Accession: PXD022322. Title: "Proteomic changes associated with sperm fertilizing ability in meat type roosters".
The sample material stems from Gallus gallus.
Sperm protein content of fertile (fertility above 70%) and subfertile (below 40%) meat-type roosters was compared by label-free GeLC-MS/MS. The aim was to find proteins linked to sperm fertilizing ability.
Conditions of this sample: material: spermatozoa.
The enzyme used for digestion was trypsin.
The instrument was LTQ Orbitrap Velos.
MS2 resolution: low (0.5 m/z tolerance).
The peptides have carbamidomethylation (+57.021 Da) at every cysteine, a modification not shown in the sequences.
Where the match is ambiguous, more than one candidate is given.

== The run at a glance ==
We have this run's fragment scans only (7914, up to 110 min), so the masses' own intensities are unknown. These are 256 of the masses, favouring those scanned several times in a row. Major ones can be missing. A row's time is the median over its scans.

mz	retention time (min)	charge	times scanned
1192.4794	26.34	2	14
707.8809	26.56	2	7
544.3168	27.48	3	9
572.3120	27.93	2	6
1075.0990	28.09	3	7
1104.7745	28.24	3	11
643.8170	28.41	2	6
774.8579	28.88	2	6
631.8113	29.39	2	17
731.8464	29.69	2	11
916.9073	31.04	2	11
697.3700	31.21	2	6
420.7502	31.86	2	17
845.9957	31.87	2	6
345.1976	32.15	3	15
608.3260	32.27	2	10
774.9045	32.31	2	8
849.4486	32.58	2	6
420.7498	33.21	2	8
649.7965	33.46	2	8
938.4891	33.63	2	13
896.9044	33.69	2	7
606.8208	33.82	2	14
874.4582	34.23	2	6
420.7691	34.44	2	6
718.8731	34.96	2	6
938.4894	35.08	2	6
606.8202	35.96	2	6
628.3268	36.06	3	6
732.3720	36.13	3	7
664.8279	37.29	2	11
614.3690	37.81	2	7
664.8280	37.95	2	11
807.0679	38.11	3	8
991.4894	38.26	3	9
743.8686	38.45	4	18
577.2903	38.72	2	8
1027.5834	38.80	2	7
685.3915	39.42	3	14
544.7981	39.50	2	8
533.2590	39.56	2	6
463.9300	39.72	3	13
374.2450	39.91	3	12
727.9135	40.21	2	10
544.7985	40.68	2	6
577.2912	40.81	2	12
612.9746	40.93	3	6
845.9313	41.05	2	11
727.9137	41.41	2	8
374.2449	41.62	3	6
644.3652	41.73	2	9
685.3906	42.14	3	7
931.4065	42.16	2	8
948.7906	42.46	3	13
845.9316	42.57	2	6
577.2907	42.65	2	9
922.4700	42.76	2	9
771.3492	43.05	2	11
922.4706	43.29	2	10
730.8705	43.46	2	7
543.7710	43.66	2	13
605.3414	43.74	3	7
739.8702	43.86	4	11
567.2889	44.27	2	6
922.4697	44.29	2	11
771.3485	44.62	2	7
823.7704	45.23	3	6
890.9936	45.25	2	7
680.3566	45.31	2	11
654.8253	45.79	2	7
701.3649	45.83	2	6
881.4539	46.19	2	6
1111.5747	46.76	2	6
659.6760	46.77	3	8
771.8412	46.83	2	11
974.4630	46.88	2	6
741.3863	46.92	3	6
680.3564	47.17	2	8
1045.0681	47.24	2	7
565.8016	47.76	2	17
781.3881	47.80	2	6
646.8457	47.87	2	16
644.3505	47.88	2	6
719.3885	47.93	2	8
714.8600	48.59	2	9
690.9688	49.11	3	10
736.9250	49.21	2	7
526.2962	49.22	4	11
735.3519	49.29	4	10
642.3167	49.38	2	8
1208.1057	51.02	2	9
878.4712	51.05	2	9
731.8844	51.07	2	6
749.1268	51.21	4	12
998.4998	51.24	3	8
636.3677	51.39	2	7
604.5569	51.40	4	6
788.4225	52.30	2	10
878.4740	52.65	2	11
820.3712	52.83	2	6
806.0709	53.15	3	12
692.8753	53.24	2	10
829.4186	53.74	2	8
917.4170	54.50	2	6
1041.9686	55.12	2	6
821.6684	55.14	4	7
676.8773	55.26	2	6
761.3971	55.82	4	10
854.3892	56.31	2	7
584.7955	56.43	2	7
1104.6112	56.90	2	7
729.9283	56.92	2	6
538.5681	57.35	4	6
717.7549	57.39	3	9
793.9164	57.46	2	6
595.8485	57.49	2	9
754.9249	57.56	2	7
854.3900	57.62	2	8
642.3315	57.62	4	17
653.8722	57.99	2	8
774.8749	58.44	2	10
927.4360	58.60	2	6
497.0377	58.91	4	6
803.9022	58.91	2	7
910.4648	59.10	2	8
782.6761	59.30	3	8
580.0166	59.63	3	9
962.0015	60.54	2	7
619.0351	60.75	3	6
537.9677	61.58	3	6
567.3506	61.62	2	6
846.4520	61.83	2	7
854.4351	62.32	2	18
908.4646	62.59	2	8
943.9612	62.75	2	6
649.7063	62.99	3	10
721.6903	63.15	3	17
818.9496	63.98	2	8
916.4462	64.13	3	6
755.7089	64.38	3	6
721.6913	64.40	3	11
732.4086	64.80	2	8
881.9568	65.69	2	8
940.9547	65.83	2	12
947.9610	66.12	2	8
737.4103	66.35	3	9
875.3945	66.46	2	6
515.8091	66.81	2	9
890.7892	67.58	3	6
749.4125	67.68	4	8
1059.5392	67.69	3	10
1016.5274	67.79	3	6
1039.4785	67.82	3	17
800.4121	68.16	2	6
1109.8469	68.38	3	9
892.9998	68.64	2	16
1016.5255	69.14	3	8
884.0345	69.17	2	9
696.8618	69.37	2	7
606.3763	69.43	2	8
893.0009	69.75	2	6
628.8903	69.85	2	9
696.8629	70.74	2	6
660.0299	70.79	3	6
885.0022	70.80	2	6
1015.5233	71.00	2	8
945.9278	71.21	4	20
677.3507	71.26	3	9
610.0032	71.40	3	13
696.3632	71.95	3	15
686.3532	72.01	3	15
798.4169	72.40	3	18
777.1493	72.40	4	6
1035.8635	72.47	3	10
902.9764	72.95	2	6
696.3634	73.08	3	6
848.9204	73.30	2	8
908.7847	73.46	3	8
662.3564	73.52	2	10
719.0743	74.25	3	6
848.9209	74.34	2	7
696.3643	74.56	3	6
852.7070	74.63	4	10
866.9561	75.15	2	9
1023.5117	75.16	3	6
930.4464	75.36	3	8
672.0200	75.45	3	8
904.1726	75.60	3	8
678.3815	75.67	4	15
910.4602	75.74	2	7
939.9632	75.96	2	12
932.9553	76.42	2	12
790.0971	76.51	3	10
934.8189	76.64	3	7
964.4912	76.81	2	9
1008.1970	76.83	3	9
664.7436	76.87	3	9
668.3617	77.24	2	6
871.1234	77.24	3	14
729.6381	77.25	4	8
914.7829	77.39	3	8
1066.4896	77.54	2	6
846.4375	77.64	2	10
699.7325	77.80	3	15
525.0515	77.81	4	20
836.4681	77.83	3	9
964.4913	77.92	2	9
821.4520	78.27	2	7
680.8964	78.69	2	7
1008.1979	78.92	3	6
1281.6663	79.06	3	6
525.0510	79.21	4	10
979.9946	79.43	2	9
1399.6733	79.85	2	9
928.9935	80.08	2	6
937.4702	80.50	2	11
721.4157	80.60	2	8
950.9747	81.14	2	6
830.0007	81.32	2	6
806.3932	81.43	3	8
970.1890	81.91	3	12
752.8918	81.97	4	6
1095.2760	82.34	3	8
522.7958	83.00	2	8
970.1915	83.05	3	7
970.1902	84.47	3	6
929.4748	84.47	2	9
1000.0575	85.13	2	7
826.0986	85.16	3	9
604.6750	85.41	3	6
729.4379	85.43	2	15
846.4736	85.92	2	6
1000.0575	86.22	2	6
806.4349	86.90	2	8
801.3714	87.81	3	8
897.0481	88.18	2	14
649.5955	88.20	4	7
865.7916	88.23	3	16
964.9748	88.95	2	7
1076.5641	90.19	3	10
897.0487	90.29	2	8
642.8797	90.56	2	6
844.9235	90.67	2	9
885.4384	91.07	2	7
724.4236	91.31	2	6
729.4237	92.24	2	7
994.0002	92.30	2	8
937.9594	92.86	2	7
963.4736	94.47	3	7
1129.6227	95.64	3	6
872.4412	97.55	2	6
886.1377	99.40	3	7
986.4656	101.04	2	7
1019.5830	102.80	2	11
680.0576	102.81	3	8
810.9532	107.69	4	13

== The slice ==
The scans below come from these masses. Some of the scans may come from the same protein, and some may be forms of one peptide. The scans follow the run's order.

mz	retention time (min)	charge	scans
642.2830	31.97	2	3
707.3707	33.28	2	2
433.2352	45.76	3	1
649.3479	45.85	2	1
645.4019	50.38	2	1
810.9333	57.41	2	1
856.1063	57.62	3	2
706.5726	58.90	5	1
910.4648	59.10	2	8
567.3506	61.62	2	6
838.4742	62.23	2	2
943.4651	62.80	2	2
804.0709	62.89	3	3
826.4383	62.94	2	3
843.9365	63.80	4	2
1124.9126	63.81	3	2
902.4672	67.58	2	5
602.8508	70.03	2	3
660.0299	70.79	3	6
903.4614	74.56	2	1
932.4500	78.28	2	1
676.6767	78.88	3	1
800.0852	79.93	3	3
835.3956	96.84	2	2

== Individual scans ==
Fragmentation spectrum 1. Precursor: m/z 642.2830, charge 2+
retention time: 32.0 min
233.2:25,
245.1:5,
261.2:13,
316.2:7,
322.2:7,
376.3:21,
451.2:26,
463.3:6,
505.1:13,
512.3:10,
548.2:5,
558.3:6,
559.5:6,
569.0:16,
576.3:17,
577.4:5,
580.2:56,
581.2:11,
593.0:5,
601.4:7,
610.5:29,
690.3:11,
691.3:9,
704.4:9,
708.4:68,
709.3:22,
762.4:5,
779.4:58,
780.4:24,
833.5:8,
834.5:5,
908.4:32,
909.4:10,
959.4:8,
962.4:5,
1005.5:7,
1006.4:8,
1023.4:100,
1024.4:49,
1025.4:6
Fragment matches:
| m/z | ion |
|---|---|
| 233.2 | a2 |
| 261.2 | b2 |
| 322.2 | y2 |
| 376.3 | b3 |
| 451.2 | y3 |
| 505.1 | b4 |
| 512.3 | y8++ |
| 558.3 | b5-H2O |
| 569.0 | y9++ |
| 576.3 | b5 |
| 577.4 | b5 iso1 |
| 580.2 | y4 |
| 581.2 | y4 iso1 |
| 690.3 | y5-H2O |
| 704.4 | b6 |
| 708.4 | y5 |
| 709.3 | y5 iso1 |
| 762.4 | y6-NH3 |
| 779.4 | y6 |
| 780.4 | y6 iso1 |
| 833.5 | b7 |
| 834.5 | b7 iso1 |
| 908.4 | y7 |
| 909.4 | y7 iso1 |
| 962.4 | b8 |
| 1005.5 | y8-H2O |
| 1006.4 | y8-NH3 |
| 1023.4 | y8 |
| 1024.4 | y8 iso1 |
Match: FLDEAQEEM(+15.99)R, high

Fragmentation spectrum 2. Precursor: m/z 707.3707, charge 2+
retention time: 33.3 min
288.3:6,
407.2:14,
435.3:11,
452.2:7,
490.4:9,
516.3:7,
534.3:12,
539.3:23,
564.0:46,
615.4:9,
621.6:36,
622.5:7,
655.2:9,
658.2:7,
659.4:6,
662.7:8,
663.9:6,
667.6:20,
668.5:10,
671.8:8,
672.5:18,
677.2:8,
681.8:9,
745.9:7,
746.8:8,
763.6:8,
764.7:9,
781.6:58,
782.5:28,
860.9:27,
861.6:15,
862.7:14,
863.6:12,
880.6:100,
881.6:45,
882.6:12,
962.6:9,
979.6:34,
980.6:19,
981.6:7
Fragment matches:
| m/z | ion |
|---|---|
| 288.3 | b3 |
| 407.2 | a4 |
| 435.3 | b4 |
| 490.4 | y9++ |
| 516.3 | b5-H2O |
| 534.3 | b5 |
| 539.3 | y5 |
| 564.0 | y10++ |
| 615.4 | b6-H2O |
| 621.6 | y11++ |
| 667.6 | y6 |
| 668.5 | y6 iso1 |
| 763.6 | y7-H2O |
| 781.6 | y7 |
| 782.5 | y7 iso1 |
| 880.6 | y8 |
| 881.6 | y8 iso1 |
| 962.6 | b9 |
| 979.6 | y9 |
| 980.6 | y9 iso1 |
Match: ATDFVVNKSGTFK, high

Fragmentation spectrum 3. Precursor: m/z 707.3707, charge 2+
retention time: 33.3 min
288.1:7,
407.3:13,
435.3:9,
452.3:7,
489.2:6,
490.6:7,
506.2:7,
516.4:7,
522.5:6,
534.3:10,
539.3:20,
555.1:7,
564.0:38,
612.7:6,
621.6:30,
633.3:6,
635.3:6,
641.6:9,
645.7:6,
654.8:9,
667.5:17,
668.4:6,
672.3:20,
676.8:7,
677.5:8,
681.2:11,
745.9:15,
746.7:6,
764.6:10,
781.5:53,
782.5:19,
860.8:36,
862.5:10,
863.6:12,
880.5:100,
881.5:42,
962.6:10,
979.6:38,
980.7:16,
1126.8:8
The same precursor as scan 2 and at about the same time. The peaks in common include that scan's y5, y6, y7, y8, y9, y9++, y10++ and y11++.
Fragment matches:
| m/z | ion |
|---|---|
| 288.1 | b3 |
| 407.3 | a4 |
| 435.3 | b4 |
| 452.3 | y4 |
| 490.6 | y9++ |
| 516.4 | b5-H2O |
| 534.3 | b5 |
| 539.3 | y5 |
| 564.0 | y10++ |
| 621.6 | y11++ |
| 633.3 | b6 |
| 667.5 | y6 |
| 668.4 | y6 iso1 |
| 764.6 | y7-NH3 |
| 781.5 | y7 |
| 782.5 | y7 iso1 |
| 862.5 | y8-H2O |
| 863.6 | y8-NH3 |
| 880.5 | y8 |
| 881.5 | y8 iso1 |
| 962.6 | b9 |
| 979.6 | y9 |
| 980.7 | y9 iso1 |
| 1126.8 | y10 |
Match: ATDFVVNKSGTFK, high

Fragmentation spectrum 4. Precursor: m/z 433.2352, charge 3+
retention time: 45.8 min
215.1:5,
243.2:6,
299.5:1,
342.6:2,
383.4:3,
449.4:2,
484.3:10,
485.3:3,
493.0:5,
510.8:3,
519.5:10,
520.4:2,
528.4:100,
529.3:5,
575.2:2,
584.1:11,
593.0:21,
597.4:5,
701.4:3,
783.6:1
Fragment matches:
| m/z | ion |
|---|---|
| 215.1 | a2 |
| 243.2 | b2 |
| 484.3 | y4 |
| 485.3 | y4 iso1 |
| 493.0 | y8++ |
| 519.5 | y9-H2O++ |
| 528.4 | y9++ |
| 584.1 | y10-H2O++ |
| 593.0 | y10++ |
| 597.4 | y5 |
| 701.4 | b6 |
| 783.6 | y6 |
Match: LEASNWLTHVK, high

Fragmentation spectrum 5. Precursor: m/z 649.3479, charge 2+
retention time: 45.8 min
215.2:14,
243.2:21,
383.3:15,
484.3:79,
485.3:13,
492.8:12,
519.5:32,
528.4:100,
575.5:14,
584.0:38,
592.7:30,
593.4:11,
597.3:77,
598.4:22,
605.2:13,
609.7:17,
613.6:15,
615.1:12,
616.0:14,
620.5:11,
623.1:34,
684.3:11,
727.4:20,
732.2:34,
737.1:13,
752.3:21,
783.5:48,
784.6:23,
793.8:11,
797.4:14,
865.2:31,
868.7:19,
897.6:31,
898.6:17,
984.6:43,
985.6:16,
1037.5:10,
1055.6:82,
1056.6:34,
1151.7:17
The same neutral mass as scan 4, in a different charge state and at about the same time. Recurring here: that scan's b2, y4, y5, y6, y8++, y9++ and y10++.
Fragment matches:
| m/z | ion |
|---|---|
| 215.2 | a2 |
| 243.2 | b2 |
| 383.3 | y3 |
| 484.3 | y4 |
| 485.3 | y4 iso1 |
| 492.8 | y8++ |
| 528.4 | y9++ |
| 592.7 | y10++ |
| 597.3 | y5 |
| 598.4 | y5 iso1 |
| 684.3 | b6-NH3 |
| 783.5 | y6 |
| 784.6 | y6 iso1 |
| 797.4 | b7-NH3 |
| 897.6 | y7 |
| 898.6 | y7 iso1 |
| 984.6 | y8 |
| 985.6 | y8 iso1 |
| 1055.6 | y9 |
| 1056.6 | y9 iso1 |
| 1151.7 | b10 |
Match: LEASNWLTHVK, high

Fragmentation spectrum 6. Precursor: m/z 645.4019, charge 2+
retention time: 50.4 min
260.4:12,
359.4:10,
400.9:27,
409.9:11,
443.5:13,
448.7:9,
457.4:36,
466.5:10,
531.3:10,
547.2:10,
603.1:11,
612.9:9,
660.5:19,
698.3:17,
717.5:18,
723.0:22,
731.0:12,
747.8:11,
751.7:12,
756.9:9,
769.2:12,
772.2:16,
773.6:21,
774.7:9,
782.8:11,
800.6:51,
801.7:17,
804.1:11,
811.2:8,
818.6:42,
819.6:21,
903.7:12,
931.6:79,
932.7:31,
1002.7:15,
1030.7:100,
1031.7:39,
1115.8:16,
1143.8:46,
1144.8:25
Fragment matches:
| m/z | ion |
|---|---|
| 260.4 | y2 |
| 359.4 | y3 |
| 409.9 | b8++ |
| 443.5 | b4-NH3 |
| 466.5 | b9++ |
| 660.5 | b6 |
| 717.5 | b7 |
| 800.6 | b8-H2O |
| 801.7 | b8-H2O iso1 |
| 818.6 | b8 |
| 819.6 | b8 iso1 |
| 931.6 | b9 |
| 932.7 | b9 iso1 |
| 1002.7 | a10 |
| 1030.7 | b10 |
| 1031.7 | b10 iso1 |
| 1115.8 | a11 or y11-H2O |
| 1143.8 | b11 |
| 1144.8 | b11 iso1 |
Match: RFVGSLGTIVIK, high

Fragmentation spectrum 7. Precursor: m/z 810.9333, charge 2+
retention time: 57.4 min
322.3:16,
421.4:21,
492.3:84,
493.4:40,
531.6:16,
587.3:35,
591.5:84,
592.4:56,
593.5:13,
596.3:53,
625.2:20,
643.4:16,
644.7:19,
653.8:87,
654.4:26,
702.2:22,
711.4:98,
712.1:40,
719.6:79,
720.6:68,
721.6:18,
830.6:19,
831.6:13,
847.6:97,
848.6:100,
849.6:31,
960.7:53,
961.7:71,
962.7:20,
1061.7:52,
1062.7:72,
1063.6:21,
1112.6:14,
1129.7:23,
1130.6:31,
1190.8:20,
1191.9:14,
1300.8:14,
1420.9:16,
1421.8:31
Fragment matches:
| m/z | ion |
|---|---|
| 322.3 | y2 |
| 421.4 | y3 |
| 492.3 | y4 |
| 531.6 | y9++ |
| 591.5 | y5 |
| 596.3 | y10++ |
| 643.4 | b6-H2O |
| 644.7 | y11-H2O++ |
| 653.8 | y11++ |
| 711.4 | y12++ |
| 719.6 | y6 |
| 830.6 | y7-NH3 |
| 831.6 | y7-NH3 iso1 |
| 847.6 | y7 |
| 960.7 | y8 |
| 1061.7 | y9 |
| 1112.6 | b10-NH3 |
| 1129.7 | b10 |
| 1190.8 | y10 |
| 1191.9 | y10 iso1 |
| 1420.9 | y12 |
Match: SIDDETLQKVAVFR, high

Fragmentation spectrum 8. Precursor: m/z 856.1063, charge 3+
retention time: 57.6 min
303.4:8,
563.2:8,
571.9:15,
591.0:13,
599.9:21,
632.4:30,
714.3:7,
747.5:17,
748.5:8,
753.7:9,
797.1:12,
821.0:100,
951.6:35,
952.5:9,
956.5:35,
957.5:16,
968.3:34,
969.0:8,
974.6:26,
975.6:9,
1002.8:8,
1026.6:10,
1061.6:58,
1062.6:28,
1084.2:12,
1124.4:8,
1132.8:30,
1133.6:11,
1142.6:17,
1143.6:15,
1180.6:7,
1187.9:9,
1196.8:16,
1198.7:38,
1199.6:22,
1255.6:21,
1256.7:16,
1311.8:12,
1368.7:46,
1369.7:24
Fragment matches:
| m/z | ion |
|---|---|
| 303.4 | y2 |
| 571.9 | b9++ |
| 591.0 | y10-H2O++ |
| 599.9 | y10++ |
| 632.4 | y5 |
| 714.3 | b6 |
| 747.5 | y6 |
| 748.5 | y6 iso1 |
| 753.7 | b12++ |
| 797.1 | b13++ or y13-H2O++ |
| 956.5 | b8 |
| 968.3 | b16++ |
| 974.6 | y8 |
| 975.6 | y8 iso1 |
| 1002.8 | b17-H2O++ |
| 1061.6 | y9 |
| 1062.6 | y9 iso1 |
| 1084.2 | y18++ |
| 1132.8 | b19++ |
| 1142.6 | b9 |
| 1143.6 | b9 iso1 |
| 1180.6 | y10-H2O |
| 1187.9 | b20-H2O++ |
| 1196.8 | b20++ or y20-H2O++ |
| 1198.7 | y10 |
| 1199.6 | y10 iso1 |
| 1255.6 | b10 |
| 1256.7 | b10 iso1 |
| 1311.8 | y11 |
| 1368.7 | b11 |
| 1369.7 | b11 iso1 |
Match: RQDNAEELWLLHSNIDSIEKR, high

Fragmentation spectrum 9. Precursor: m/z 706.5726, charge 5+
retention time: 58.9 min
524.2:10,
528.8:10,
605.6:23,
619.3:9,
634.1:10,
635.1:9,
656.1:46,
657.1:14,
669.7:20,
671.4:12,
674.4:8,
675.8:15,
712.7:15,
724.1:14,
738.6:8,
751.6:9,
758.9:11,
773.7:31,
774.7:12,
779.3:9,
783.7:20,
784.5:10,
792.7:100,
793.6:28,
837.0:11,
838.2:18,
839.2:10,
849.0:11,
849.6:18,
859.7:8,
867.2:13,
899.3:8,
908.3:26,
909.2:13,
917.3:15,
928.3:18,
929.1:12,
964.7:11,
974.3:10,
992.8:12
Fragment matches:
| m/z | ion |
|---|---|
| 656.1 | y11++ or y17-H2O+++ |
| 724.1 | b13++ |
| 773.7 | b14++ |
| 792.7 | y13++ |
| 838.2 | b15++ |
| 917.3 | b17++ |
| 928.3 | y16++ |
| 992.8 | y17++ |
Match: ADNVVLHRPFEPAVEGTLCLTGHHLIFSSRR, fairly high

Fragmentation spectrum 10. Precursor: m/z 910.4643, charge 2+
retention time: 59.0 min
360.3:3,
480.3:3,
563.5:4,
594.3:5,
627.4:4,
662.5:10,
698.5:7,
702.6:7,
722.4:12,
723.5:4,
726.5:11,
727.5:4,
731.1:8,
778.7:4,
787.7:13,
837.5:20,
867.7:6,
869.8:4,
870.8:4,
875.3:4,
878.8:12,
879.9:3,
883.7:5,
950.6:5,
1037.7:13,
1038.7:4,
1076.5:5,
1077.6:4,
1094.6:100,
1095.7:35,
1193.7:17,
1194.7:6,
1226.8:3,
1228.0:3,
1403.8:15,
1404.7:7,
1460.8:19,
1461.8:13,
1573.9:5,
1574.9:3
Fragment matches:
| m/z | ion |
|---|---|
| 360.3 | b3 |
| 594.3 | y6 |
| 627.4 | b6 |
| 698.5 | a7 |
| 702.6 | y14++ |
| 722.4 | y7 |
| 723.5 | y7 iso1 |
| 726.5 | b7 |
| 727.5 | b7 iso1 |
| 731.1 | y15++ |
| 787.7 | y16++ |
| 837.5 | y8 |
| 950.6 | y9 |
| 1037.7 | y10 |
| 1038.7 | y10 iso1 |
| 1076.5 | y11-H2O |
| 1094.6 | y11 |
| 1095.7 | y11 iso1 |
| 1193.7 | y12 |
| 1194.7 | y12 iso1 |
| 1226.8 | b12 |
| 1403.8 | y14 |
| 1404.7 | y14 iso1 |
| 1460.8 | y15 |
| 1461.8 | y15 iso1 |
| 1573.9 | y16 |
| 1574.9 | y16 iso1 |
Match: M(+15.99)VLGPLVGSIDQGTSSSR, high

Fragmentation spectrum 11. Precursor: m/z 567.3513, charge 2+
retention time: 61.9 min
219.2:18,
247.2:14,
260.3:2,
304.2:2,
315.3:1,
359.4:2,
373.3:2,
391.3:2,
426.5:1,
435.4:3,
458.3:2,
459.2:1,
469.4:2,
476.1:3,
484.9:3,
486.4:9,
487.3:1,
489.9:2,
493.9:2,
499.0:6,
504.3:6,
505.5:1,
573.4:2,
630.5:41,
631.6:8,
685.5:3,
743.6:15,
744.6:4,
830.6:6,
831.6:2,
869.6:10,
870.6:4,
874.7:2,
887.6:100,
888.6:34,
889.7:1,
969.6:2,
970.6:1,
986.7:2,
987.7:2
Relative to scan 6, the neutral mass is about 156.10 Da lighter. Shared peaks include that scan's y2. Shifted by that mass: scan 6's b6 to 504.3 (b5 here), b11 to 987.7 (b10 here).
Fragment matches:
| m/z | ion |
|---|---|
| 219.2 | a2 |
| 247.2 | b2 |
| 260.3 | y2 |
| 304.2 | b3 |
| 373.3 | b4-H2O |
| 435.4 | y9-H2O++ |
| 484.9 | y10-H2O++ |
| 486.4 | b5-H2O |
| 487.3 | b5-H2O iso1 |
| 504.3 | b5 |
| 505.5 | b5 iso1 |
| 573.4 | y5 |
| 630.5 | y6 |
| 631.6 | y6 iso1 |
| 743.6 | y7 |
| 744.6 | y7 iso1 |
| 830.6 | y8 |
| 831.6 | y8 iso1 |
| 869.6 | y9-H2O |
| 887.6 | y9 |
| 888.6 | y9 iso1 |
| 987.7 | b10 |
Match: FVGSLGTIVIK, high

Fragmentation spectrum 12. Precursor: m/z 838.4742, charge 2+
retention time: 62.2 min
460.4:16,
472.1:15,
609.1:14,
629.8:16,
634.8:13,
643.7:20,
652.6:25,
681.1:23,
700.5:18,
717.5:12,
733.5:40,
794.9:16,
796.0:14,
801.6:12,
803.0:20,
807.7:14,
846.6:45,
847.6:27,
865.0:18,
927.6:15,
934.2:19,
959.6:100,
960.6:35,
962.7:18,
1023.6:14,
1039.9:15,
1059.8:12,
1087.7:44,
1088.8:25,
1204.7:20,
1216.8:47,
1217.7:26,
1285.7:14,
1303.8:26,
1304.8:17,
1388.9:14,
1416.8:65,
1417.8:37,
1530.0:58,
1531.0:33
Fragment matches:
| m/z | ion |
|---|---|
| 460.4 | y4 |
| 609.1 | b10++ |
| 652.6 | b11++ |
| 681.1 | y11++ |
| 700.5 | y6-NH3 |
| 717.5 | y6 |
| 733.5 | b6 |
| 846.6 | b7 |
| 847.6 | b7 iso1 |
| 959.6 | b8 |
| 960.6 | b8 iso1 |
| 1087.7 | b9 |
| 1088.8 | b9 iso1 |
| 1204.7 | y10 |
| 1216.8 | b10 |
| 1217.7 | b10 iso1 |
| 1285.7 | b11-H2O |
| 1303.8 | b11 |
| 1304.8 | b11 iso1 |
| 1416.8 | b12 |
| 1417.8 | b12 iso1 |
| 1530.0 | b13 |
| 1531.0 | b13 iso1 |
Match: SVERFNILQESLIK, high

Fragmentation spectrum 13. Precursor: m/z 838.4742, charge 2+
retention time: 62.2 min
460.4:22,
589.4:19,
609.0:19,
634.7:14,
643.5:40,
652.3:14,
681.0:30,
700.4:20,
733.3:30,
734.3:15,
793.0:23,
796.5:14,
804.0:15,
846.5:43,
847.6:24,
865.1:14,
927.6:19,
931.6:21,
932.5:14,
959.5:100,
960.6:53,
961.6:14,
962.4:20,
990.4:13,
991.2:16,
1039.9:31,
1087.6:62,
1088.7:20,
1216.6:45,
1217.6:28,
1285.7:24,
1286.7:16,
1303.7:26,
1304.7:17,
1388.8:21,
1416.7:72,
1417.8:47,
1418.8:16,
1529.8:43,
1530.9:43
The same precursor as scan 12 and at about the same time. Shared peaks include scan 12's b9, b10, b10++, b11, b12, b13, y4 and y11++.
Fragment matches:
| m/z | ion |
|---|---|
| 460.4 | y4 |
| 589.4 | y5 |
| 609.0 | b10++ |
| 681.0 | y11++ |
| 700.4 | y6-NH3 |
| 733.3 | b6 |
| 734.3 | b6 iso1 |
| 846.5 | b7 |
| 847.6 | b7 iso1 |
| 959.5 | b8 |
| 960.6 | b8 iso1 |
| 1087.6 | b9 |
| 1088.7 | b9 iso1 |
| 1216.6 | b10 |
| 1217.6 | b10 iso1 |
| 1285.7 | b11-H2O |
| 1303.7 | b11 |
| 1304.7 | b11 iso1 |
| 1388.8 | a12 |
| 1416.7 | b12 |
| 1417.8 | b12 iso1 |
| 1529.8 | b13 |
| 1530.9 | b13 iso1 |
Match: SVERFNILQESLIK, high

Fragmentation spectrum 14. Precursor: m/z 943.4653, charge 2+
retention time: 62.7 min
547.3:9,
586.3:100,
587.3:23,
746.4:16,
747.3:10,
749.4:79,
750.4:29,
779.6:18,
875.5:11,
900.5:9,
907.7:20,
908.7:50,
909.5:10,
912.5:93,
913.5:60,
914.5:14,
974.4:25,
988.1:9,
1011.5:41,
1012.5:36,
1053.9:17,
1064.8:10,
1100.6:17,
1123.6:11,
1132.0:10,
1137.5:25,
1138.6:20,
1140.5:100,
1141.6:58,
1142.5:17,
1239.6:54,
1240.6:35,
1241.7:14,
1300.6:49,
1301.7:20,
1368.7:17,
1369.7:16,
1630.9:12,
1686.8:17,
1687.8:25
Fragment matches:
| m/z | ion |
|---|---|
| 586.3 | y4 |
| 587.3 | y4 iso1 |
| 746.4 | b8 |
| 749.4 | y5 |
| 750.4 | y5 iso1 |
| 875.5 | b9 |
| 912.5 | y6 |
| 913.5 | y6 iso1 |
| 974.4 | b10 |
| 1011.5 | y7 |
| 1123.6 | y8-NH3 |
| 1137.5 | b11 |
| 1138.6 | b11 iso1 |
| 1140.5 | y8 |
| 1141.6 | y8 iso1 |
| 1239.6 | y9 |
| 1240.6 | y9 iso1 |
| 1300.6 | b12 |
| 1301.7 | b12 iso1 |
| 1368.7 | y10 |
| 1369.7 | y10 iso1 |
| 1686.8 | y14 |
Match: AKGGGFEVEVYYPQWR, high

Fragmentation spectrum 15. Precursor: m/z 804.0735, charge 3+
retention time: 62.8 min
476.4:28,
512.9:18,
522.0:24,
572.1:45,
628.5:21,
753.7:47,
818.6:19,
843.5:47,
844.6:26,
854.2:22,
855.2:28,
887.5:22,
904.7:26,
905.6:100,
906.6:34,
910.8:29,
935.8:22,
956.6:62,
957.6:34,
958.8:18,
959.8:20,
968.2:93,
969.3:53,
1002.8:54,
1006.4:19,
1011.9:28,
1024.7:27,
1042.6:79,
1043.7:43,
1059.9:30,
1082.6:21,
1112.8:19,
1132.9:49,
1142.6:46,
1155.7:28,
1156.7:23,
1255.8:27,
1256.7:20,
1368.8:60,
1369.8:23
Against scan 8, this peptide measures about 156.10 Da lighter. Recurring here: scan 8's b8, b9, b9++, b10, b11, b12++, b16++ and b19++. Shifted by that mass, divided by the ion's charge: scan 8's y5 to 476.4 (y4 here), y8 to 818.6 (y7 here), y9 to 905.6 (y8 here), y10 to 1042.6 (y9 here), y10++ to 522.0 (y9++ here).
Fragment matches:
| m/z | ion |
|---|---|
| 476.4 | y4 |
| 522.0 | y9++ |
| 572.1 | b9++ |
| 628.5 | b10++ |
| 753.7 | b12++ |
| 818.6 | y7 |
| 843.5 | b7 |
| 844.6 | b7 iso1 |
| 854.2 | b14++ |
| 887.5 | y8-H2O |
| 904.7 | y15-H2O++ |
| 905.6 | y8 |
| 906.6 | y8 iso1 |
| 910.8 | b15++ |
| 956.6 | b8 |
| 957.6 | b8 iso1 |
| 968.2 | b16++ |
| 1002.8 | b17-H2O++ |
| 1006.4 | y17++ |
| 1011.9 | b17++ |
| 1042.6 | y9 |
| 1043.7 | y9 iso1 |
| 1132.9 | b19++ |
| 1142.6 | b9 |
| 1155.7 | y10 |
| 1156.7 | y10 iso1 |
| 1255.8 | b10 |
| 1256.7 | b10 iso1 |
| 1368.8 | b11 |
| 1369.8 | b11 iso1 |
Match: RQDNAEELWLLHSNIDSIEK, high

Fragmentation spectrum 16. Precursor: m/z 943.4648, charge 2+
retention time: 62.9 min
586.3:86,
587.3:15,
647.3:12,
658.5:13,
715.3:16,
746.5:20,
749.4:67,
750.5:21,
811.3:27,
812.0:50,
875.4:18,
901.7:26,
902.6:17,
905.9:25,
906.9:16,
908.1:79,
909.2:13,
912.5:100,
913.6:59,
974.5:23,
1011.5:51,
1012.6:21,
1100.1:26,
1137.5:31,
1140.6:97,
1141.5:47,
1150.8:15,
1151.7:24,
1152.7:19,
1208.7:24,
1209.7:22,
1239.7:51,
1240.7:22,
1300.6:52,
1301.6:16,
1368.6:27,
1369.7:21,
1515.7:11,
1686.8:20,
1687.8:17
The same precursor as scan 14 and at about the same time. Recurring here: that scan's y4, y5, y6, y7, y8, y9, y10 and y14.
Fragment matches:
| m/z | ion |
|---|---|
| 586.3 | y4 |
| 587.3 | y4 iso1 |
| 647.3 | b7 |
| 746.5 | b8 |
| 749.4 | y5 |
| 750.5 | y5 iso1 |
| 875.4 | b9 |
| 908.1 | y15++ |
| 912.5 | y6 |
| 913.6 | y6 iso1 |
| 974.5 | b10 |
| 1011.5 | y7 |
| 1012.6 | y7 iso1 |
| 1137.5 | b11 |
| 1140.6 | y8 |
| 1141.5 | y8 iso1 |
| 1239.7 | y9 |
| 1240.7 | y9 iso1 |
| 1300.6 | b12 |
| 1301.6 | b12 iso1 |
| 1368.6 | y10 |
| 1369.7 | y10 iso1 |
| 1515.7 | y11 |
| 1686.8 | y14 |
| 1687.8 | y14 iso1 |
Match: AKGGGFEVEVYYPQWR, high

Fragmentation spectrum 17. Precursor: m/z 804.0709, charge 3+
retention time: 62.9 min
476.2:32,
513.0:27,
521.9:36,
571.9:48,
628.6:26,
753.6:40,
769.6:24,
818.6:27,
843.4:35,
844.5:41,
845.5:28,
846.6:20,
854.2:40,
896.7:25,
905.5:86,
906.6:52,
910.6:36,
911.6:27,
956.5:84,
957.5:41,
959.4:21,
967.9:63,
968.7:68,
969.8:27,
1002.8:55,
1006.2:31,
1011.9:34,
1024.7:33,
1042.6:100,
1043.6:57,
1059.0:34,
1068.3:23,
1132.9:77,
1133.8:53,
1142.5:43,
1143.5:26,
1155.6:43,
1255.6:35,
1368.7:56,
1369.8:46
Same precursor as scan 15 and at about the same time. The peaks in common include scan 15's b19++, y4, y7, y8, y9, y9++, y10 and y17++.
Fragment matches:
| m/z | ion |
|---|---|
| 476.2 | y4 |
| 521.9 | y9++ |
| 571.9 | b9++ |
| 628.6 | b10++ |
| 753.6 | b12++ |
| 818.6 | y7 |
| 843.4 | b7 |
| 854.2 | b14++ |
| 905.5 | y8 |
| 906.6 | y8 iso1 |
| 910.6 | b15++ |
| 956.5 | b8 |
| 957.5 | b8 iso1 |
| 959.4 | b16-H2O++ or b16-NH3++ |
| 967.9 | b16++ |
| 1006.2 | y17++ |
| 1011.9 | b17++ |
| 1042.6 | y9 |
| 1043.6 | y9 iso1 |
| 1068.3 | b18++ |
| 1132.9 | b19++ |
| 1142.5 | b9 |
| 1143.5 | b9 iso1 |
| 1155.6 | y10 |
| 1255.6 | b10 |
| 1368.7 | b11 |
| 1369.8 | b11 iso1 |
Match: RQDNAEELWLLHSNIDSIEK, high

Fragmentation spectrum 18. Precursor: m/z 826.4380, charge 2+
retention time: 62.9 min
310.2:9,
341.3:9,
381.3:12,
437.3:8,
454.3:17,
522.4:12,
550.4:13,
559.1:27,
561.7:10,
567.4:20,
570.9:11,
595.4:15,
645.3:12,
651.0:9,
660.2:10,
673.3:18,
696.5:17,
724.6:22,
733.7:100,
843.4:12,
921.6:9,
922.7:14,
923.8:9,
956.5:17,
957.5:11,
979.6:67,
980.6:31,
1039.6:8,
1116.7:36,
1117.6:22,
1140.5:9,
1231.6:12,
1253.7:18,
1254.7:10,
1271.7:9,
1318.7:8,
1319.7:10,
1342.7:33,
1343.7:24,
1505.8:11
Fragment matches:
| m/z | ion |
|---|---|
| 310.2 | y2 |
| 381.3 | y3 |
| 559.1 | y10++ |
| 595.4 | y5 |
| 645.3 | a6 |
| 651.0 | y12-H2O++ |
| 660.2 | y12++ |
| 673.3 | b6 |
| 696.5 | y6 |
| 724.6 | y13-H2O++ |
| 733.7 | y13++ |
| 843.4 | b8 |
| 922.7 | y8 |
| 923.8 | y8 iso1 |
| 956.5 | b9 |
| 957.5 | b9 iso1 |
| 979.6 | y9 |
| 980.6 | y9 iso1 |
| 1039.6 | b10-H2O |
| 1116.7 | y10 |
| 1117.6 | y10 iso1 |
| 1140.5 | b11-H2O |
| 1231.6 | y11 |
| 1253.7 | b12-H2O |
| 1254.7 | b12-H2O iso1 |
| 1271.7 | b12 |
| 1318.7 | y12 |
| 1342.7 | b13 |
| 1343.7 | b13 iso1 |
| 1505.8 | b14 |
Match: SVFSDHGLLTTIAYK, high

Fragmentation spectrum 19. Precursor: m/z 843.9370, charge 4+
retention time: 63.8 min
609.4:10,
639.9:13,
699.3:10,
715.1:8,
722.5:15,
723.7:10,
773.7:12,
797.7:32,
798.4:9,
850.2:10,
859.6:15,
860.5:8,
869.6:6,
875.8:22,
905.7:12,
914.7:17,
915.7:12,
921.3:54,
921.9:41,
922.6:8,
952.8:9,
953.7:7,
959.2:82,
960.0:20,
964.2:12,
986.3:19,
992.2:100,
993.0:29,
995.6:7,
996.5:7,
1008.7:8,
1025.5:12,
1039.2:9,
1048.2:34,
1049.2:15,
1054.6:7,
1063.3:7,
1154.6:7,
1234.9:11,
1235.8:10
Relative to scan 9, this peptide measures about 156.11 Da lighter. Shared peaks include that scan's b14++. Shifted by that mass, divided by the ion's charge: that scan's y16++ to 850.2 (y15++ here), y17++ to 914.7 (y16++ here).
Fragment matches:
| m/z | ion |
|---|---|
| 609.4 | y5 |
| 639.9 | b11++ |
| 699.3 | y19+++ |
| 722.5 | y6 |
| 773.7 | b14++ |
| 850.2 | y15++ |
| 859.6 | y7 |
| 860.5 | y7 iso1 |
| 875.8 | y23+++ |
| 905.7 | b8 or y16-H2O++ |
| 914.7 | y16++ |
| 921.3 | y24+++ |
| 959.2 | y25+++ |
| 964.2 | y17++ |
| 992.2 | y26+++ |
| 1039.2 | y19-H2O++ |
| 1048.2 | y19++ |
| 1063.3 | y28+++ |
| 1154.6 | y10 |
| 1234.9 | y22++ |
Match: ADNVVLHRPFEPAVEGTLCLTGHHLIFSSR, high

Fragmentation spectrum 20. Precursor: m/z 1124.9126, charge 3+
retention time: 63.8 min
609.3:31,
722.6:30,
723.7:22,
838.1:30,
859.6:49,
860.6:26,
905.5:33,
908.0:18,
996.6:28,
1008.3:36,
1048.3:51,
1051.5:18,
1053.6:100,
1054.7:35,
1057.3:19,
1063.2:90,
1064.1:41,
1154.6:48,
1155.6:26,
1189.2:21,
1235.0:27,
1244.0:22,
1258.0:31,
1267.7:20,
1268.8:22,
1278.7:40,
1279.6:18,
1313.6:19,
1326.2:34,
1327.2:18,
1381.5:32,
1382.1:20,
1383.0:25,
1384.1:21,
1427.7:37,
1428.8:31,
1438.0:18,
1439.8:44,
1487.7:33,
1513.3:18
The same neutral mass as scan 19, in a different charge state and at about the same time. The peaks in common include scan 19's y5, y6, y7, y10, y19++, y22++ and y28+++.
Fragment matches:
| m/z | ion |
|---|---|
| 609.3 | y5 |
| 722.6 | y6 |
| 838.1 | b15++ |
| 859.6 | y7 |
| 860.6 | y7 iso1 |
| 905.5 | b8 |
| 908.0 | b17-H2O++ |
| 996.6 | y8 |
| 1048.3 | y19++ |
| 1053.6 | y9 |
| 1054.7 | y9 iso1 |
| 1063.2 | y28+++ |
| 1154.6 | y10 |
| 1155.6 | y10 iso1 |
| 1189.2 | b22++ |
| 1235.0 | y22++ |
| 1258.0 | b23++ |
| 1267.7 | y11 |
| 1278.7 | b11 |
| 1279.6 | b11 iso1 |
| 1326.2 | b24++ |
| 1381.5 | y24++ |
| 1383.0 | b25++ |
| 1427.7 | y12 |
| 1428.8 | y12 iso1 |
| 1438.0 | y25++ |
| 1487.7 | y26++ |
| 1513.3 | b27++ |
Match: ADNVVLHRPFEPAVEGTLCLTGHHLIFSSR, high

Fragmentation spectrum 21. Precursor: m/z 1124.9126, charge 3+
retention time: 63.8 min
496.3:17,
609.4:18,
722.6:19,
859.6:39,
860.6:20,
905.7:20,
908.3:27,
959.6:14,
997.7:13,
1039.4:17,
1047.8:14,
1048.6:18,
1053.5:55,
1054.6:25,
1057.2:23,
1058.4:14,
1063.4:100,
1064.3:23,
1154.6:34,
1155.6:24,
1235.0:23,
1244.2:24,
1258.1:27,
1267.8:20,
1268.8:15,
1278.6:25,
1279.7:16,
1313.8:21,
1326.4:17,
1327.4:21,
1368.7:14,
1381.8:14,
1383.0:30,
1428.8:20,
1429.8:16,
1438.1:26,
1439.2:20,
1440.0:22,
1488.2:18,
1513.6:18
The same precursor as scan 20 and at about the same time. Recurring here: that scan's y6, y7, y9, y10, y11, y22++, y25++ and y28+++.
Fragment matches:
| m/z | ion |
|---|---|
| 496.3 | y4 |
| 609.4 | y5 |
| 722.6 | y6 |
| 859.6 | y7 |
| 860.6 | y7 iso1 |
| 905.7 | b8 or y16-H2O++ |
| 908.3 | b17-H2O++ |
| 1053.5 | y9 |
| 1054.6 | y9 iso1 |
| 1063.4 | y28+++ |
| 1154.6 | y10 |
| 1155.6 | y10 iso1 |
| 1235.0 | y22++ |
| 1258.1 | b23++ |
| 1267.8 | y11 |
| 1268.8 | y11 iso1 |
| 1278.6 | b11 |
| 1279.7 | b11 iso1 |
| 1326.4 | b24++ |
| 1383.0 | b25++ |
| 1428.8 | b13-H2O or y25-H2O++ |
| 1438.1 | y25++ |
Match: ADNVVLHRPFEPAVEGTLCLTGHHLIFSSR, fairly high

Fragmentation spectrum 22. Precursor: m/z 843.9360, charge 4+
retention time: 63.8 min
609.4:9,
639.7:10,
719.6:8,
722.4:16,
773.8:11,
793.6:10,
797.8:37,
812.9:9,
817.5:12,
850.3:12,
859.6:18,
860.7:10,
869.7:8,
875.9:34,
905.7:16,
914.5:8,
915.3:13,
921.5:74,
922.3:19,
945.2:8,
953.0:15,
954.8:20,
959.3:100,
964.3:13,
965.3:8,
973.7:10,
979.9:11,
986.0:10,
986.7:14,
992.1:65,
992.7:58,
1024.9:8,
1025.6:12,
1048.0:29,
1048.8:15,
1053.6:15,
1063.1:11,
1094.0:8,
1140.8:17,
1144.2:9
The same neutral mass as scan 20, in a different charge state and at about the same time. The peaks in common include scan 20's y5, y6, y7 and y19++.
Fragment matches:
| m/z | ion |
|---|---|
| 609.4 | y5 |
| 722.4 | y6 |
| 850.3 | y15++ |
| 859.6 | y7 |
| 860.7 | y7 iso1 |
| 875.9 | y23+++ |
| 905.7 | b8 or y16-H2O++ |
| 914.5 | y16++ |
| 921.5 | y24+++ |
| 959.3 | y25+++ |
| 964.3 | y17++ |
| 973.7 | b18++ |
| 992.1 | y26+++ |
| 1048.0 | y19++ |
| 1053.6 | y9 or b19++ |
Match: ADNVVLHRPFEPAVEGTLCLTGHHLIFSSR, high

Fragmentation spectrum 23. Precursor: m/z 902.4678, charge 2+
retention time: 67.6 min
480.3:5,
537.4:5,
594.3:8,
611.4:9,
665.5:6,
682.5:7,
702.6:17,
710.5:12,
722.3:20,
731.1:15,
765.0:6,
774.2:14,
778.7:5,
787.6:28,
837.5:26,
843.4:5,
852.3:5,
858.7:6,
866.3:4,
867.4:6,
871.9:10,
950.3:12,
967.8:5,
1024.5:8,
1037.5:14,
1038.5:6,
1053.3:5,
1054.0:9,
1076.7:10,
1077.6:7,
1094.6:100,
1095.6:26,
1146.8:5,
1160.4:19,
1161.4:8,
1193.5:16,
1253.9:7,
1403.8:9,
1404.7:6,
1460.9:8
Relative to scan 10, this peptide measures about 15.99 Da lighter. The peaks in common include scan 10's y10, y11, y12, y14, y14++, y15, y15++ and y16++. Moved by the same mass: that scan's b6 to 611.4, b7 to 710.5.
Fragment matches:
| m/z | ion |
|---|---|
| 480.3 | b5-H2O |
| 537.4 | y5 |
| 594.3 | y6 |
| 611.4 | b6 |
| 682.5 | a7 |
| 702.6 | y14++ |
| 710.5 | b7 |
| 722.3 | y7 |
| 731.1 | y15++ |
| 787.6 | y16++ |
| 837.5 | y8 |
| 950.3 | y9 |
| 967.8 | b10 |
| 1037.5 | y10 |
| 1038.5 | y10 iso1 |
| 1076.7 | y11-H2O |
| 1094.6 | y11 |
| 1095.6 | y11 iso1 |
| 1193.5 | y12 |
| 1403.8 | y14 |
| 1404.7 | y14 iso1 |
| 1460.9 | y15 |
Match: MVLGPLVGSIDQGTSSSR, high

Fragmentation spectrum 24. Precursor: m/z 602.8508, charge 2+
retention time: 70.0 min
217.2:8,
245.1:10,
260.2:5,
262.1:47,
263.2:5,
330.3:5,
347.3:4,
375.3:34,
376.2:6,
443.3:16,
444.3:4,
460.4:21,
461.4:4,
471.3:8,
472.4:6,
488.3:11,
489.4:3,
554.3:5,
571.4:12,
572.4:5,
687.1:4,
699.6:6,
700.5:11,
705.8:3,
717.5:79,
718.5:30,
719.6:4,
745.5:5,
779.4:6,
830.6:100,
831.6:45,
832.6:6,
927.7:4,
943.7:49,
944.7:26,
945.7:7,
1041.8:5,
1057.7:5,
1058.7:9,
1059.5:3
Compared with scan 12, this peptide measures about 471.25 Da lighter. The peaks in common include that scan's y4 and y6. Shifted by that mass: scan 12's b6 to 262.1 (b2 here), b7 to 375.3 (b3 here), b8 to 488.3 (b4 here), b10 to 745.5 (b6 here), b13 to 1058.7 (b9 here).
Fragment matches:
| m/z | ion |
|---|---|
| 245.1 | b2-NH3 |
| 260.2 | y2 |
| 262.1 | b2 |
| 347.3 | a3 |
| 375.3 | b3 |
| 376.2 | b3 iso1 |
| 443.3 | y4-NH3 |
| 444.3 | y4-NH3 iso1 |
| 460.4 | y4 |
| 461.4 | y4 iso1 |
| 471.3 | b4-NH3 |
| 488.3 | b4 |
| 489.4 | b4 iso1 |
| 571.4 | y5-H2O |
| 699.6 | y6-H2O |
| 700.5 | y6-NH3 |
| 717.5 | y6 |
| 718.5 | y6 iso1 |
| 745.5 | b6 |
| 830.6 | y7 |
| 831.6 | y7 iso1 |
| 927.7 | b8-H2O |
| 943.7 | y8 |
| 944.7 | y8 iso1 |
| 1041.8 | b9-NH3 |
| 1057.7 | y9 |
| 1058.7 | b9 |
| 1059.5 | b9 iso1 |
Match: FNILQESLIK, high

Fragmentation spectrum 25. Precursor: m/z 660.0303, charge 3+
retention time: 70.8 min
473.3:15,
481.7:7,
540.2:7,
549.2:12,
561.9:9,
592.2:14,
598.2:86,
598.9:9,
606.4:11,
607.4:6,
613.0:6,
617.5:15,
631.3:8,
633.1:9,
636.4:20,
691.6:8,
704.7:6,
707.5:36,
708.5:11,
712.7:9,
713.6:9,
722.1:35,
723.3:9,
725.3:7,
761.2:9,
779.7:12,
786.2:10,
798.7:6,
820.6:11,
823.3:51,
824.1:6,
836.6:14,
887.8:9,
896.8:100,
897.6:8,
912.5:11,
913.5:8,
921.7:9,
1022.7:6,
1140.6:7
Compared with scan 18, this peptide measures about 326.21 Da heavier. Shifted by that mass, divided by the ion's charge: scan 18's y2 to 636.4 (y5 here), y3 to 707.5 (y6 here), y5 to 921.7 (y8 here), y6 to 1022.7 (y9 here), y10++ to 722.1 (y13++ here).
Fragment matches:
| m/z | ion |
|---|---|
| 473.3 | y4 |
| 481.7 | y13+++ |
| 549.2 | y15+++ |
| 598.2 | y16+++ |
| 631.3 | y17+++ |
| 636.4 | y5 |
| 707.5 | y6 |
| 708.5 | y6 iso1 |
| 722.1 | y13++ |
| 779.7 | y14++ |
| 820.6 | y7 |
| 823.3 | y15++ |
| 896.8 | y16++ |
| 921.7 | y8 |
| 1022.7 | y9 |
| 1140.6 | b11-H2O |
Match: SVFSDHGLLTTIAYKLGR, high

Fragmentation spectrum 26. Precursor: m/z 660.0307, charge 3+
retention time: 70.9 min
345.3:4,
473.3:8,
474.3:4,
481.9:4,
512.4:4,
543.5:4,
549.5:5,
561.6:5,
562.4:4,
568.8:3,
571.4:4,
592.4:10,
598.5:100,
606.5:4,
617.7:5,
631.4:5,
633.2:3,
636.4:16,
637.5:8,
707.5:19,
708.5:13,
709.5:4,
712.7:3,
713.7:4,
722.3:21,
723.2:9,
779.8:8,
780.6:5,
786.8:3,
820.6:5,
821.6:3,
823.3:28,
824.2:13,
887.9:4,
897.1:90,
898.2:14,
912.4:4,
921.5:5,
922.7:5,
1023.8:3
The same precursor as scan 25 and at about the same time. Shared peaks include that scan's y4, y5, y6, y7, y13++, y14++, y15++ and y16+++.
Fragment matches:
| m/z | ion |
|---|---|
| 345.3 | y3 |
| 473.3 | y4 |
| 592.4 | y16-H2O+++ or y16-NH3+++ |
| 598.5 | y16+++ |
| 636.4 | y5 |
| 637.5 | y5 iso1 |
| 707.5 | y6 |
| 722.3 | y13++ |
| 779.8 | y14++ |
| 820.6 | y7 |
| 821.6 | y7 iso1 |
| 823.3 | y15++ |
Match: SVFSDHGLLTTIAYKLGR, high

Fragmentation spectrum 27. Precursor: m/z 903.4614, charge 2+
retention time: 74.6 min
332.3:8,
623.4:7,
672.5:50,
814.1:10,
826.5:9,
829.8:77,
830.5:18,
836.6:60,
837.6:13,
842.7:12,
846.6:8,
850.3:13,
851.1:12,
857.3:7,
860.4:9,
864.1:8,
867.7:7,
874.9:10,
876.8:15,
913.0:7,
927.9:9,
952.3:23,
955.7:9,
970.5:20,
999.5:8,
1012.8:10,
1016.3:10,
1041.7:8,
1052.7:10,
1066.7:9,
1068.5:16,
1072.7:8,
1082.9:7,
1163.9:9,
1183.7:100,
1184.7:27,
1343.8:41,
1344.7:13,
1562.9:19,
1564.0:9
Fragment matches:
| m/z | ion |
|---|---|
| 332.3 | b3-H2O |
| 623.4 | b5 |
| 672.5 | y12++ |
| 836.6 | y8 |
| 837.6 | y8 iso1 |
| 970.5 | b8 |
| 1183.7 | y11 |
| 1184.7 | y11 iso1 |
| 1343.8 | y12 |
| 1562.9 | b14 |
| 1564.0 | b14 iso1 |
Match: DFSICPSYPPVVTVPK, fairly high

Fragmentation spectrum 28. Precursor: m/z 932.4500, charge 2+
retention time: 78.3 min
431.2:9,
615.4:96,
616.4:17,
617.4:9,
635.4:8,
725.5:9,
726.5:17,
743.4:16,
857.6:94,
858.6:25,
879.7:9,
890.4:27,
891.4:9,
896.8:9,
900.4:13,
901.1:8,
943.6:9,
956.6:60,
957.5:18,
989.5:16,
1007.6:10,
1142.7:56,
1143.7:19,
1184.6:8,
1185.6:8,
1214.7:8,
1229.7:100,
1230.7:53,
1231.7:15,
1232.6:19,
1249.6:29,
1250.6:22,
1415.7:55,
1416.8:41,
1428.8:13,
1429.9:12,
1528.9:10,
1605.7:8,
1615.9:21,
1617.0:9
Fragment matches:
| m/z | ion |
|---|---|
| 431.2 | b4-H2O |
| 615.4 | y5 |
| 616.4 | y5 iso1 |
| 635.4 | b5 |
| 725.5 | y6-H2O |
| 726.5 | y6-NH3 |
| 743.4 | y6 |
| 857.6 | y7 |
| 858.6 | y7 iso1 |
| 890.4 | b7-H2O |
| 891.4 | b7-H2O iso1 |
| 956.6 | y8 |
| 957.5 | y8 iso1 |
| 989.5 | b8-H2O |
| 1007.6 | b8 |
| 1142.7 | y9 |
| 1143.7 | y9 iso1 |
| 1229.7 | y10 |
| 1230.7 | y10 iso1 |
| 1232.6 | b10-NH3 |
| 1249.6 | b10 |
| 1250.6 | b10 iso1 |
| 1415.7 | y11 |
| 1416.8 | y11 iso1 |
| 1528.9 | y12 |
| 1615.9 | y13 |
| 1617.0 | y13 iso1 |
Match: TM(+15.99)SLWSWVNQPEELK, high

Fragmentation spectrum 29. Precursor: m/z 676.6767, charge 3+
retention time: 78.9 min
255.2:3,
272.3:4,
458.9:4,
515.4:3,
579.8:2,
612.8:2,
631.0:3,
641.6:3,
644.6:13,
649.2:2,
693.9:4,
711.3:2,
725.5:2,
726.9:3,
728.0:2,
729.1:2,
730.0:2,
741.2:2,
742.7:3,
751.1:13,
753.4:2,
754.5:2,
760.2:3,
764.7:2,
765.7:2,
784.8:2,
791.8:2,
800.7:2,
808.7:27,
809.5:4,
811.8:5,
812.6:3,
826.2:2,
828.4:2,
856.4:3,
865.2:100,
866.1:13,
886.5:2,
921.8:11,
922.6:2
Fragment matches:
| m/z | ion |
|---|---|
| 458.9 | y8++ |
| 515.4 | y9++ |
| 644.6 | y11++ |
| 693.9 | y12++ |
| 751.1 | y13++ |
| 760.2 | y7 |
| 808.7 | y14++ |
| 865.2 | y15++ |
| 921.8 | y16++ |
Match: WLLDNVEEIRQAVDDGR, high

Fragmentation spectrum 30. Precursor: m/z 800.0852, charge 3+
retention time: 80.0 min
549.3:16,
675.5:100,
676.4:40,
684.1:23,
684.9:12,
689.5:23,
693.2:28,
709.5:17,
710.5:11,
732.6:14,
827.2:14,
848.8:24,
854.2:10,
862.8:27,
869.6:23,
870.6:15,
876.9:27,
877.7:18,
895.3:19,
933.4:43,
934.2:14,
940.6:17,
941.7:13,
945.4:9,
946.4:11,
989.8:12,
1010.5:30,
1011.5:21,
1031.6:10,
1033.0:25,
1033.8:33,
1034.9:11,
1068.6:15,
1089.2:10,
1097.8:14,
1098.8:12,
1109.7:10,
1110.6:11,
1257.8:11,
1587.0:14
Fragment matches:
| m/z | ion |
|---|---|
| 675.5 | y5 |
| 676.4 | y5 iso1 |
| 689.5 | y17+++ |
| 827.2 | y13++ |
| 862.8 | b15++ |
| 869.6 | y7 |
| 870.6 | y7 iso1 |
| 876.9 | y14++ |
| 933.4 | y15++ |
| 940.6 | y8 |
| 941.7 | y8 iso1 |
| 989.8 | y16++ |
| 1031.6 | b9 |
| 1033.0 | y17++ |
| 1068.6 | y9 |
| 1097.8 | y18++ |
| 1587.0 | b14 |
Match: GFESLIVREWLQAGHPFQQR, high

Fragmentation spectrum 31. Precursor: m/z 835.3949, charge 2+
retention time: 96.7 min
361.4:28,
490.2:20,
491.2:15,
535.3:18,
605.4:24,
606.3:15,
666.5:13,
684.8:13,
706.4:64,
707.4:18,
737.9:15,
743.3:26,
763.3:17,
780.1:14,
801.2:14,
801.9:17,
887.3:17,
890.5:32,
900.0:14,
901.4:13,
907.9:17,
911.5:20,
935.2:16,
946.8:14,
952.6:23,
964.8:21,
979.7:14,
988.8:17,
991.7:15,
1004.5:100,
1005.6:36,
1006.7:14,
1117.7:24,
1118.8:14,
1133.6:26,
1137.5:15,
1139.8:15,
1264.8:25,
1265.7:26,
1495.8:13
Fragment matches:
| m/z | ion |
|---|---|
| 361.4 | y2 |
| 490.2 | y3 |
| 535.3 | b4-H2O |
| 605.4 | y4 |
| 666.5 | b5 |
| 706.4 | y5 |
| 707.4 | y5 iso1 |
| 890.5 | y7 |
| 1004.5 | y8 |
| 1005.6 | y8 iso1 |
| 1117.7 | y9 |
| 1118.8 | y9 iso1 |
| 1264.8 | y10 |
| 1495.8 | b12 |
Match: EFEFLNALTDEWR, high

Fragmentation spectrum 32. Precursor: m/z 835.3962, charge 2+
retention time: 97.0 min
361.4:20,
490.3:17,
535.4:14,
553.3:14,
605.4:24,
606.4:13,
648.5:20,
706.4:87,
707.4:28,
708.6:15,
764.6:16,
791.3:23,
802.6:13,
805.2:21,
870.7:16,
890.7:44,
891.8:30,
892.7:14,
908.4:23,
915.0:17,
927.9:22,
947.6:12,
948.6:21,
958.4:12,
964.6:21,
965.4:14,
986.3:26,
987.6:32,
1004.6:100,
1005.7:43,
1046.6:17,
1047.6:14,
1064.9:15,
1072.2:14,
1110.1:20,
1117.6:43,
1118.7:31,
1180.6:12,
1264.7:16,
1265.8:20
Same precursor as scan 31 and at about the same time. Shared peaks include that scan's y2, y3, y4, y5, y7, y8, y9 and y10.
Fragment matches:
| m/z | ion |
|---|---|
| 361.4 | y2 |
| 490.3 | y3 |
| 535.4 | b4-H2O |
| 553.3 | b4 |
| 605.4 | y4 |
| 648.5 | b5-H2O |
| 706.4 | y5 |
| 707.4 | y5 iso1 |
| 890.7 | y7 |
| 891.8 | y7 iso1 |
| 947.6 | b8-NH3 |
| 964.6 | b8 |
| 965.4 | b8 iso1 |
| 987.6 | y8-NH3 |
| 1004.6 | y8 |
| 1005.7 | y8 iso1 |
| 1117.6 | y9 |
| 1118.7 | y9 iso1 |
| 1180.6 | b10 |
| 1264.7 | y10 |
Match: EFEFLNALTDEWR, high

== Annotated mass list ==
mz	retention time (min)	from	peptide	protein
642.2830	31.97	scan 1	FLDEAQEEM(+15.99)R	MTMR9
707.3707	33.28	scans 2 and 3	ATDFVVNKSGTFK	IDH2
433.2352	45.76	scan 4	LEASNWLTHVK	MTMR9
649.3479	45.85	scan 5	LEASNWLTHVK	MTMR9
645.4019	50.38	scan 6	RFVGSLGTIVIK	MTMR9
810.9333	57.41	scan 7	SIDDETLQKVAVFR	MTMR9
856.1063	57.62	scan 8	RQDNAEELWLLHSNIDSIEKR	MTMR9
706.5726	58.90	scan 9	ADNVVLHRPFEPAVEGTLCLTGHHLIFSSRR	MTMR9
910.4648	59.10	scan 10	M(+15.99)VLGPLVGSIDQGTSSSR	GK2
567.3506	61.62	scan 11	FVGSLGTIVIK	MTMR9
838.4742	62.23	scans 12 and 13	SVERFNILQESLIK	MTMR9
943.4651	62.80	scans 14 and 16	AKGGGFEVEVYYPQWR	MTMR9
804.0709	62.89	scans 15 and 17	RQDNAEELWLLHSNIDSIEK	MTMR9
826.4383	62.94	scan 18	SVFSDHGLLTTIAYK	GK2
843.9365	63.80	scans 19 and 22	ADNVVLHRPFEPAVEGTLCLTGHHLIFSSR	MTMR9
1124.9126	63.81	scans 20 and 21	ADNVVLHRPFEPAVEGTLCLTGHHLIFSSR	MTMR9
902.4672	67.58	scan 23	MVLGPLVGSIDQGTSSSR	GK2
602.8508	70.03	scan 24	FNILQESLIK	MTMR9
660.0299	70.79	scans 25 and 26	SVFSDHGLLTTIAYKLGR	GK2
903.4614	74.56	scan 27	DFSICPSYPPVVTVPK	MTMR9
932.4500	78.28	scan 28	TM(+15.99)SLWSWVNQPEELK	MTMR9
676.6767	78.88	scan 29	WLLDNVEEIRQAVDDGR	GK2
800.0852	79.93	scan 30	GFESLIVREWLQAGHPFQQR	MTMR9
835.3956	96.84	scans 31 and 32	EFEFLNALTDEWR	MTMR9

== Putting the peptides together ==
- Scans 1, 4, 5, 6, 7, 8, 9, 11, 12, 13, 14, 15, 16, 17, 19, 20, 21, 22, 24, 27, 28, 30, 31 and 32: 16 peptides of Myotubularin-related protein 9 (MTMR9, A0A8V0YK87). These scans cover residues 12-73, 133-145, 152-181, 248-263, 268-281, 300-310, 361-380, 455-469 and 508-517 of its 563 residues.
- Scans 10, 18, 23, 25, 26 and 29: 4 peptides of glycerol kinase (GK2, A0A8V0X4V1). These scans cover residues 7-24, 157-173 and 294-311 of its 564 residues.